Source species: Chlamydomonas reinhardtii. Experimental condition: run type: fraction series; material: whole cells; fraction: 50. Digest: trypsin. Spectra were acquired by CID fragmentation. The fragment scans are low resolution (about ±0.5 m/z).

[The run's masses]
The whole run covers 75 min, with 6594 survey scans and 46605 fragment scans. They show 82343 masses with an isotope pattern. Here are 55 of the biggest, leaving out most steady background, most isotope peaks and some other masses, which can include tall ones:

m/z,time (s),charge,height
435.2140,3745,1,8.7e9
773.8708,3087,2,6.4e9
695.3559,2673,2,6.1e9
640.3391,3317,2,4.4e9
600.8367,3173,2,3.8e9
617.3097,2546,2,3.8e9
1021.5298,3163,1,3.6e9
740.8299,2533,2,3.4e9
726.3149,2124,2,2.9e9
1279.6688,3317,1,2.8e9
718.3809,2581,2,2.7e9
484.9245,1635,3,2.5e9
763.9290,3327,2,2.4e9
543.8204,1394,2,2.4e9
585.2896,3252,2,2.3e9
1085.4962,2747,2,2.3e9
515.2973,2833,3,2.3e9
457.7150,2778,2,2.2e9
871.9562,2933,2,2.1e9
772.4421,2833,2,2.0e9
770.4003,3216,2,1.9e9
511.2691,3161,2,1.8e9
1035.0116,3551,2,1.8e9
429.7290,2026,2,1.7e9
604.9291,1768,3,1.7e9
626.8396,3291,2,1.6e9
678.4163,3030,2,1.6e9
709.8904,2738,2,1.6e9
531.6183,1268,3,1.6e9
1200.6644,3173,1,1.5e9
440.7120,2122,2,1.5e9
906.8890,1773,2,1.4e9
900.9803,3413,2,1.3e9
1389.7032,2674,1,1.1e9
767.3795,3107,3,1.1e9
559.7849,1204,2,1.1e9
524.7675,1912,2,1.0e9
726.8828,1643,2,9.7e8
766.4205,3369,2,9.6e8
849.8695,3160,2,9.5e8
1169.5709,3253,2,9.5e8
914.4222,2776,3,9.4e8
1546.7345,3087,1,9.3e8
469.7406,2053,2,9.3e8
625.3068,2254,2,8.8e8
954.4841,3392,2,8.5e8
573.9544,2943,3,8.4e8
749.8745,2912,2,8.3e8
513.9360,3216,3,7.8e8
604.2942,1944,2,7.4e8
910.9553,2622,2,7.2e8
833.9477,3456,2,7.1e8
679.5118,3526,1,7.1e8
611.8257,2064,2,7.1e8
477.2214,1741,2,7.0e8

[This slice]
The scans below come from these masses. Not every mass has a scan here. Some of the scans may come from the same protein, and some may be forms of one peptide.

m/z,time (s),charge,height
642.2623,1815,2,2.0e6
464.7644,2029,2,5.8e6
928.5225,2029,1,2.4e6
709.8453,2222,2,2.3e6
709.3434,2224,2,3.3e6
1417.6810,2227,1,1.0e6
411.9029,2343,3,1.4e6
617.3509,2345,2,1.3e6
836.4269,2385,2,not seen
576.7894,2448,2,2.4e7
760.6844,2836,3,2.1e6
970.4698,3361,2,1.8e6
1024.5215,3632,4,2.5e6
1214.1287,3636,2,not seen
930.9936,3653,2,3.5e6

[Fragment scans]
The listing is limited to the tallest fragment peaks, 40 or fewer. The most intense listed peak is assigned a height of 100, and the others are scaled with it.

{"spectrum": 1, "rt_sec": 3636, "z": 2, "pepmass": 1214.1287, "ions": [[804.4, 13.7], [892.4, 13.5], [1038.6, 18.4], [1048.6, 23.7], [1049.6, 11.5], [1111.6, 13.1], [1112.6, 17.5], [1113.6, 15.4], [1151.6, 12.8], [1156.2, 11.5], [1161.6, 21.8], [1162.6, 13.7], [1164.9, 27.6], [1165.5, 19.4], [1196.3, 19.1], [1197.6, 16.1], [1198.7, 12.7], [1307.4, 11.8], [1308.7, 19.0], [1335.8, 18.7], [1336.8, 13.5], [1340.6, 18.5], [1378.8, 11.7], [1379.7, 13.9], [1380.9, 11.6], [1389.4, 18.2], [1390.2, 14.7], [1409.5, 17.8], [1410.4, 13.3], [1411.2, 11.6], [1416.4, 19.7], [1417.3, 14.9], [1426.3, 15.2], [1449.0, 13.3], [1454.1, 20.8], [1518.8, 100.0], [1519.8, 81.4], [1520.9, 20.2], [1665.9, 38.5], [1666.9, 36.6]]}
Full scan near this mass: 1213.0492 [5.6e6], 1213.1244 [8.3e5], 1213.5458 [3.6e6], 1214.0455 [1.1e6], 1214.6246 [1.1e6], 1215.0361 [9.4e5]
Assignment: LGVQNSYFPLFITEDVLNTEK
Chance of being right: 0.90
Peak annotations: 892.4 -> b8-17, 1048.6 -> y9, 1049.6 -> y9 M+1, 1161.6 -> y10, 1162.6 -> y10 M+1, 1308.7 -> y11, 1379.7 -> b12, 1380.9 -> b12 M+1, 1518.8 -> y13, 1519.8 -> y13 M+1, 1665.9 -> y14, 1666.9 -> y14 M+1

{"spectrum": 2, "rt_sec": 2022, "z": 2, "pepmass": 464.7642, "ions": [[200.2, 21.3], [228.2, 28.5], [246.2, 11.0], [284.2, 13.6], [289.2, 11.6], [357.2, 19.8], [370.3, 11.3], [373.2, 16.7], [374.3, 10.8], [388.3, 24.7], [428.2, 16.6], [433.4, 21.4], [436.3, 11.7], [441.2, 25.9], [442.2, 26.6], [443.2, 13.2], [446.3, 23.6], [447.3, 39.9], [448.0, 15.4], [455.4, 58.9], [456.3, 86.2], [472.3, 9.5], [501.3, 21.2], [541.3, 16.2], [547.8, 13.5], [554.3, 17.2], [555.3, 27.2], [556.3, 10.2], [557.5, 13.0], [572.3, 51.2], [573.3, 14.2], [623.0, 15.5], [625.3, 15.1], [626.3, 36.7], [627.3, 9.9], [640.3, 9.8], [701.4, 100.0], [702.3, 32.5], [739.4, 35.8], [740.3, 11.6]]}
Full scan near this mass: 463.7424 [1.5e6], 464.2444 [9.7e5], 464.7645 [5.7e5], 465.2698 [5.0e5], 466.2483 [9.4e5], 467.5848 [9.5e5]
Assignment: NLEALVNR
Chance of being right: 0.99
Peak annotations: 200.2 -> a2, 228.2 -> b2, 289.2 -> y2, 357.2 -> b3, 388.3 -> y3, 428.2 -> b4, 455.4 -> precursor-18^2, 501.3 -> y4, 541.3 -> b5, 555.3 -> y5-17, 556.3 -> y5-17 M+1, 572.3 -> y5, 573.3 -> y5 M+1, 640.3 -> b6, 701.4 -> y6, 702.3 -> y6 M+1

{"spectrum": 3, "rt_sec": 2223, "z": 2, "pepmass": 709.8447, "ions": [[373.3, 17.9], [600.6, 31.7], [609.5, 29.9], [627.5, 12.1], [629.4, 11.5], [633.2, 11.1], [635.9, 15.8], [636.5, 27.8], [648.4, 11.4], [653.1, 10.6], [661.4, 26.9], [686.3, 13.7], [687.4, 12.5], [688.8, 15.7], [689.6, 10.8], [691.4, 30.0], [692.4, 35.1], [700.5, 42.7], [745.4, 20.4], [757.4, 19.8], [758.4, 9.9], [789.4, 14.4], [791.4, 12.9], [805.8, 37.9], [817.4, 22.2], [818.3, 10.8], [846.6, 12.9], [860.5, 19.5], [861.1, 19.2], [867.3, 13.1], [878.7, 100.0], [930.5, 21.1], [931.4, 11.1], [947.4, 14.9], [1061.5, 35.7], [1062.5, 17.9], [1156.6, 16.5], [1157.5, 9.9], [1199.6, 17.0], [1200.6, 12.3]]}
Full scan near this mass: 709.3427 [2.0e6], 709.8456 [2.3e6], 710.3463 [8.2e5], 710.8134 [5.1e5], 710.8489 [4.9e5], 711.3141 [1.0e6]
Assignment: SLGVMIMTHADDK at M+1
Chance of being right: 0.99
Peak annotations: 609.5 -> y11^2, 636.5 -> b12^2, 686.3 -> y6, 700.5 -> precursor-18^2, 817.4 -> y7, 818.3 -> y7 M+1, 930.5 -> y8, 931.4 -> y8 M+1, 1061.5 -> y9, 1062.5 -> y9 M+1, 1156.6 -> b11, 1157.5 -> b11 M+1, 1199.6 -> y11-18, 1200.6 -> y11-18 M+1

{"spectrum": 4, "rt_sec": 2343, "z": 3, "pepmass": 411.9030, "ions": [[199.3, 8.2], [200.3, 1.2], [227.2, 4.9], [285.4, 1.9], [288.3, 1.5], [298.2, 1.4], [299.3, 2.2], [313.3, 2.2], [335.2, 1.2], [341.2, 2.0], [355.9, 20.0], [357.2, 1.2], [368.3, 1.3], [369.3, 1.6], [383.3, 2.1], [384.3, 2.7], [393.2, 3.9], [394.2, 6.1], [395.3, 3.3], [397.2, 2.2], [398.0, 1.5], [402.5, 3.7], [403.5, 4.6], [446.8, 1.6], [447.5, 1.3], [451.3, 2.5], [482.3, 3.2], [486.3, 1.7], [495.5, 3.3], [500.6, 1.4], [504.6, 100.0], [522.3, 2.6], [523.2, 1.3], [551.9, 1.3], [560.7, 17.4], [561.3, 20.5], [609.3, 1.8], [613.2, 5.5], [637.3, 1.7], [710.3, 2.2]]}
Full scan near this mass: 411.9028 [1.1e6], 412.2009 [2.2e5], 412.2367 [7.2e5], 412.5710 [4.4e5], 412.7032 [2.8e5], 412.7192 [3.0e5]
Assignment: LLDRVDAYIR
Chance of being right: 0.99
Peak annotations: 199.3 -> a2, 227.2 -> b2, 299.3 -> b5^2, 383.3 -> b7-18^2, 451.3 -> y3, 504.6 -> y8^2, 522.3 -> y4, 560.7 -> y9^2

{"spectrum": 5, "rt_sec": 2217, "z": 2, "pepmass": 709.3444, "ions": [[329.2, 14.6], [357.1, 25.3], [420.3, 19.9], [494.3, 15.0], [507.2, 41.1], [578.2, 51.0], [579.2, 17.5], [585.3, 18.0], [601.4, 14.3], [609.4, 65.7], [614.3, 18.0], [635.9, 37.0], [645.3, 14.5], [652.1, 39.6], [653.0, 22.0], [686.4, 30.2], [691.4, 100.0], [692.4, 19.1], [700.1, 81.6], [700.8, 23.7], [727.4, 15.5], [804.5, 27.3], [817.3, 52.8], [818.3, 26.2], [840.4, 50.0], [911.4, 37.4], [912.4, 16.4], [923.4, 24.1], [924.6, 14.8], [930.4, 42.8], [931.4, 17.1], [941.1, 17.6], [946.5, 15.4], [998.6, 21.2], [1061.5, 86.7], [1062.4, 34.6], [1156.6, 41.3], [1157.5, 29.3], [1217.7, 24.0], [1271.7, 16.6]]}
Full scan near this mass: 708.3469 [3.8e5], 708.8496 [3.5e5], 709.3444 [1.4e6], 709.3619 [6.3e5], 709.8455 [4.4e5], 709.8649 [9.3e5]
Assignment: SLGVMIMTHADDK
Chance of being right: 0.99
Peak annotations: 329.2 -> a4, 357.1 -> b4, 585.3 -> y5, 601.4 -> b6, 609.4 -> y11^2, 686.4 -> y6, 700.1 -> precursor-18^2, 817.3 -> y7, 818.3 -> y7 M+1, 930.4 -> y8, 931.4 -> y8 M+1, 1061.5 -> y9, 1062.4 -> y9 M+1, 1156.6 -> b11, 1157.5 -> b11 M+1, 1217.7 -> y11, 1271.7 -> b12

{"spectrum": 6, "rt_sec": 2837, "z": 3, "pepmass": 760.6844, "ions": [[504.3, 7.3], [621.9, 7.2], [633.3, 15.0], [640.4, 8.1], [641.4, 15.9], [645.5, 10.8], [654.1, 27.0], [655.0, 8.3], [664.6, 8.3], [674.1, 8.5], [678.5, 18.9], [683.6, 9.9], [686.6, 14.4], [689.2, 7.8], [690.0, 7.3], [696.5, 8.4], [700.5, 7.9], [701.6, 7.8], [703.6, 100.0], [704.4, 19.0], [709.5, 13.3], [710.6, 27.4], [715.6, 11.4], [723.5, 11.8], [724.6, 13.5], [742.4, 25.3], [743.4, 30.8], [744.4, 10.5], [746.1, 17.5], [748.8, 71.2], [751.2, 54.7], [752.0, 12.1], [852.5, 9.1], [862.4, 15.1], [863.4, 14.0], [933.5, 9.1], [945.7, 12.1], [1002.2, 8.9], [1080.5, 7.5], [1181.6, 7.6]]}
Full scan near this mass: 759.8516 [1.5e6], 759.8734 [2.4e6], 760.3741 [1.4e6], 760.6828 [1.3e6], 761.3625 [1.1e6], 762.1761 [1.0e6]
Assignment: EFLWQEGHTAFATQEEAER at M+1
Chance of being right: 0.99
Peak annotations: 504.3 -> y4, 633.3 -> y5, 674.1 -> b11^2, 700.5 -> b12-18^2, 709.5 -> b12^2, 743.4 -> y6-18, 744.4 -> y6-18 M+1, 751.2 -> b13-18^2, 852.5 -> y15^2, 862.4 -> y7, 933.5 -> y8, 945.7 -> y16^2, 1002.2 -> y17^2, 1080.5 -> y9, 1181.6 -> b10-18

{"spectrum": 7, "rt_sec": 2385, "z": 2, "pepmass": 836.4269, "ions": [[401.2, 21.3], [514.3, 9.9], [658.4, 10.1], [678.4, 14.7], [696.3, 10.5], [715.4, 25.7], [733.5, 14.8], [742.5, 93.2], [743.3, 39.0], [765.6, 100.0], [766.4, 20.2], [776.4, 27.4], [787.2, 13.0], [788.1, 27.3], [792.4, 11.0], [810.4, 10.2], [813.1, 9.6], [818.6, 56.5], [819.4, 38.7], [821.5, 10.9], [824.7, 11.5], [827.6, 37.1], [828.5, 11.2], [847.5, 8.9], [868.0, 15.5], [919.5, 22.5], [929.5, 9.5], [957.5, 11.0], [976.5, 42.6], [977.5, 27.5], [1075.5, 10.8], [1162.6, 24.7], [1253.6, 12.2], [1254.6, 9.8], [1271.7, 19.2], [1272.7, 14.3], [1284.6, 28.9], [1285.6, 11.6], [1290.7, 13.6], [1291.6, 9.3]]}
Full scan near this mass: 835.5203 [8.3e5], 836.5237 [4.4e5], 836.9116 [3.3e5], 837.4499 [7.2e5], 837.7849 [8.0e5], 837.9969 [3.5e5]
Assignment: AAPAAGASVGGFGGSLPER
Chance of being right: 0.99
Peak annotations: 401.2 -> y3, 514.3 -> y4, 658.4 -> y6, 678.4 -> b9-18, 696.3 -> b9, 715.4 -> y7, 765.6 -> y17^2, 792.4 -> b11-18, 810.4 -> b11, 827.6 -> precursor-18^2, 919.5 -> y9, 929.5 -> a12, 957.5 -> b12, 976.5 -> y10, 977.5 -> y10 M+1, 1075.5 -> y11, 1162.6 -> y12, 1253.6 -> b16-18, 1254.6 -> b16-18 M+1, 1271.7 -> b16, 1290.7 -> y14, 1291.6 -> y14 M+1

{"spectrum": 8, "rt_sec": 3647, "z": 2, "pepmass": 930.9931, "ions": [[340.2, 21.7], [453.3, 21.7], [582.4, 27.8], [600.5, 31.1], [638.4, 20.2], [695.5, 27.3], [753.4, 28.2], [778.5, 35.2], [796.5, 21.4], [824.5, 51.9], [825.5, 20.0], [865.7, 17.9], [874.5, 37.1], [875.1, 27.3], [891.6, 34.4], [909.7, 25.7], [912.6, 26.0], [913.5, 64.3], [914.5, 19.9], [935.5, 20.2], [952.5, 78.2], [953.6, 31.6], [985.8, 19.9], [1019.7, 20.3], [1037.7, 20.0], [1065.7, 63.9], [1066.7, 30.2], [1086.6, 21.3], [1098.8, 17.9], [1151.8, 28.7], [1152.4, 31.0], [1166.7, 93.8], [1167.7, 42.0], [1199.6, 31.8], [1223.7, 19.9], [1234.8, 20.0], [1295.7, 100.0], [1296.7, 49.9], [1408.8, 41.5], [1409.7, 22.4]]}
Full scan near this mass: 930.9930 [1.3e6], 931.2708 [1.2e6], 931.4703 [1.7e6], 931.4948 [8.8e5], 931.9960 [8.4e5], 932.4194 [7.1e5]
Assignment: IPELLETIQADMFAAAK
Chance of being right: 0.99
Peak annotations: 340.2 -> b3, 453.3 -> b4, 638.4 -> y6, 695.5 -> b6, 753.4 -> y7, 778.5 -> b7-18, 796.5 -> b7, 824.5 -> y8, 825.5 -> y8 M+1, 865.7 -> y16-18^2, 874.5 -> y16^2, 891.6 -> b8-18, 909.7 -> b8, 935.5 -> y9-17, 952.5 -> y9, 953.6 -> y9 M+1, 1019.7 -> b9-18, 1037.7 -> b9, 1065.7 -> y10, 1066.7 -> y10 M+1, 1166.7 -> y11, 1167.7 -> y11 M+1, 1223.7 -> b11, 1295.7 -> y12, 1296.7 -> y12 M+1, 1408.8 -> y13, 1409.7 -> y13 M+1

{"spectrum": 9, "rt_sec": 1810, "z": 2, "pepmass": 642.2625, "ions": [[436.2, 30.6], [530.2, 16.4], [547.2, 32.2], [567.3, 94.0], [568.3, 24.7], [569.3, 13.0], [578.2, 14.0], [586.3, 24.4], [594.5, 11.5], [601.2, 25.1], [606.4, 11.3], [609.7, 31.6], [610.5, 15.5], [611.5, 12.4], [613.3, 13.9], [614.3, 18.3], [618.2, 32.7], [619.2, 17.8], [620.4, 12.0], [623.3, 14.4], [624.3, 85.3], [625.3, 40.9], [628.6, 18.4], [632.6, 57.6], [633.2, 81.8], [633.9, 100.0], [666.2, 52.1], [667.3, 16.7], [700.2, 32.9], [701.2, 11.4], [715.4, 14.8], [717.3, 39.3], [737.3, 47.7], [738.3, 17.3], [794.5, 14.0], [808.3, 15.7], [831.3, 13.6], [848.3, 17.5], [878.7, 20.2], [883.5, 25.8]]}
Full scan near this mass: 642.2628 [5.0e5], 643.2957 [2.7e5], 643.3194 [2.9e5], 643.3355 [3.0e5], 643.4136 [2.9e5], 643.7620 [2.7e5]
Assignment: DMDNAAVMTC[Carbamidomethyl]R
Chance of being right: 0.99
Peak annotations: 436.2 -> y3, 530.2 -> b5-17, 547.2 -> b5, 567.3 -> y4, 568.3 -> y4 M+1, 601.2 -> b6-17, 618.2 -> b6, 633.2 -> precursor-18^2, 666.2 -> y5, 667.3 -> y5 M+1, 717.3 -> b7, 737.3 -> y6, 738.3 -> y6 M+1, 808.3 -> y7, 831.3 -> b8-17, 848.3 -> b8

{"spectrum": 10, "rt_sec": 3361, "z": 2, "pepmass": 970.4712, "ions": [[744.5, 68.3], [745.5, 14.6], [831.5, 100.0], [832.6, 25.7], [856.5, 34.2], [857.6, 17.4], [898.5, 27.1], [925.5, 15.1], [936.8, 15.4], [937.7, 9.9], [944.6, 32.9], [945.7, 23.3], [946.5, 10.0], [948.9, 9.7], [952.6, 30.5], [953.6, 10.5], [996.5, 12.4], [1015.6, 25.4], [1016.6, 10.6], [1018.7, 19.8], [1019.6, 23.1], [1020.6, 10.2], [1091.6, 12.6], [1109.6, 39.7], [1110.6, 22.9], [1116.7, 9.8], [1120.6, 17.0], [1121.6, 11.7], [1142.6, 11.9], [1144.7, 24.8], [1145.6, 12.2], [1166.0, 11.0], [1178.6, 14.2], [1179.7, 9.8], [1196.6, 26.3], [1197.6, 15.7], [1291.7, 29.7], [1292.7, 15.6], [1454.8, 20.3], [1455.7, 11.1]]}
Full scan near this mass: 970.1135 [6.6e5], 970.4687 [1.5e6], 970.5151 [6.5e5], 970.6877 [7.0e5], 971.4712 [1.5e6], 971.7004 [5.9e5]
Assignment: EGDLAYFEALSPEELTR
Chance of being right: 0.90
Peak annotations: 744.5 -> y6, 745.5 -> y6 M+1, 831.5 -> y7, 832.6 -> y7 M+1, 925.5 -> b8, 944.6 -> y8, 945.7 -> y8 M+1, 996.5 -> b9, 1015.6 -> y9, 1016.6 -> y9 M+1, 1091.6 -> b10-18, 1109.6 -> b10, 1110.6 -> b10 M+1, 1144.7 -> y10, 1145.6 -> y10 M+1, 1178.6 -> b11-18, 1179.7 -> b11-18 M+1, 1196.6 -> b11, 1197.6 -> b11 M+1, 1291.7 -> y11, 1292.7 -> y11 M+1, 1454.8 -> y12, 1455.7 -> y12 M+1

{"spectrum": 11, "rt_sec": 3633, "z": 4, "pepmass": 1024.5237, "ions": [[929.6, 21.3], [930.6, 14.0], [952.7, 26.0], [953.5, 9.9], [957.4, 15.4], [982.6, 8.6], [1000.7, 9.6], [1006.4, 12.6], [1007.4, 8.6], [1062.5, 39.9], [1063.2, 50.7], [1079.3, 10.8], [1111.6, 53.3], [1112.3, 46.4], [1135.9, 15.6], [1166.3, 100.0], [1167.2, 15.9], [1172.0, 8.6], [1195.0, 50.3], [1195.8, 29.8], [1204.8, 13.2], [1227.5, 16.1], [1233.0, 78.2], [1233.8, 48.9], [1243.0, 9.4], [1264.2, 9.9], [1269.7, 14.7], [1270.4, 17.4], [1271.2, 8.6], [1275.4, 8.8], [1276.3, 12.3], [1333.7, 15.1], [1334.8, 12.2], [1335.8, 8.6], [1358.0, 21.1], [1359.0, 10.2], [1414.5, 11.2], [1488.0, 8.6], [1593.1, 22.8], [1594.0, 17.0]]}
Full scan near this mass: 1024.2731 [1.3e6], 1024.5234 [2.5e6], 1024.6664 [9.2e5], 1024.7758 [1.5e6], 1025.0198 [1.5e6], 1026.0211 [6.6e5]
Assignment: LGVQNSYFPLFITEDVLNTEKDHVEGFAPEVAWVTK at M+2
Chance of being right: 0.80
Alternatives: LGVQNSYFPLFITEDVLN[Deamidated]TEKDHVEGFAPEVAWVTK at M+1 (0.05)
Deamidation and a 13C precursor both add about 1 Da.
Peak annotations (top candidate): 929.6 -> y8, 930.6 -> y8 M+1, 982.6 -> y9-18, 1000.7 -> y9, 1006.4 -> b9, 1007.4 -> b9 M+1, 1062.5 -> y28^3, 1079.3 -> y19^2, 1111.6 -> y29^3, 1135.9 -> y20^2, 1195.0 -> y31^3, 1204.8 -> y11, 1233.0 -> y32^3, 1243.0 -> y22^2, 1333.7 -> y12, 1334.8 -> y12 M+1, 1358.0 -> y24^2, 1414.5 -> y25^2, 1488.0 -> y26^2, 1593.1 -> y28^2

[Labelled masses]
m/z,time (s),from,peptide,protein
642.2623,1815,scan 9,DMDNAAVMTC[Carbamidomethyl]R,proline--tRNA ligase (A0A2K3D9Q8)
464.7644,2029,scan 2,NLEALVNR,Clp R domain-containing protein (A0A2K3E193)
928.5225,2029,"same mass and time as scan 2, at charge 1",NLEALVNR,Clp R domain-containing protein (A0A2K3E193)
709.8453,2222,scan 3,SLGVMIMTHADDK at M+1,proline--tRNA ligase (A0A2K3D9Q8)
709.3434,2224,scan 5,SLGVMIMTHADDK,proline--tRNA ligase (A0A2K3D9Q8)
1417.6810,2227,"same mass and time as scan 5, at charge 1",SLGVMIMTHADDK,proline--tRNA ligase (A0A2K3D9Q8)
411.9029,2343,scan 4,LLDRVDAYIR,Clp R domain-containing protein (A0A2K3E193)
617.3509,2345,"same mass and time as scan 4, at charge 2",LLDRVDAYIR,Clp R domain-containing protein (A0A2K3E193)
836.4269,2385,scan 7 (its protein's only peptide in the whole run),AAPAAGASVGGFGGSLPER,TFIIS central domain-containing protein (A0A2K3E015) (rests on one peptide)
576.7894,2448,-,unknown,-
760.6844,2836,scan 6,EFLWQEGHTAFATQEEAER at M+1,proline--tRNA ligase (A0A2K3D9Q8)
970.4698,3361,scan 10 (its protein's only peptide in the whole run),EGDLAYFEALSPEELTR,Uncharacterized protein (A8JGU6) (rests on one peptide)
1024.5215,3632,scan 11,LGVQNSYFPLFITEDVLNTEKDHVEGFAPEVAWVTK at M+2 (uncertain),proline--tRNA ligase (A0A2K3D9Q8)
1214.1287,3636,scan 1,LGVQNSYFPLFITEDVLNTEK,proline--tRNA ligase (A0A2K3D9Q8)
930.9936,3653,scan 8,IPELLETIQADMFAAAK,proline--tRNA ligase (A0A2K3D9Q8)

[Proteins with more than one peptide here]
- Scans 1, 3, 5, 6, 8, 9 and 11: 6 peptides of proline--tRNA ligase (CHLRE_10g429100v5, A0A2K3D9Q8). These scans cover residues 116-151, 211-229, 322-334, 415-425 and 443-459 of its 546 residues.
- Scans 2 and 4: 2 peptides of Clp R domain-containing protein (CHLRE_02g090850v5, A0A2K3E193). These scans cover residues 158-167 and 183-190 of its 1012 residues.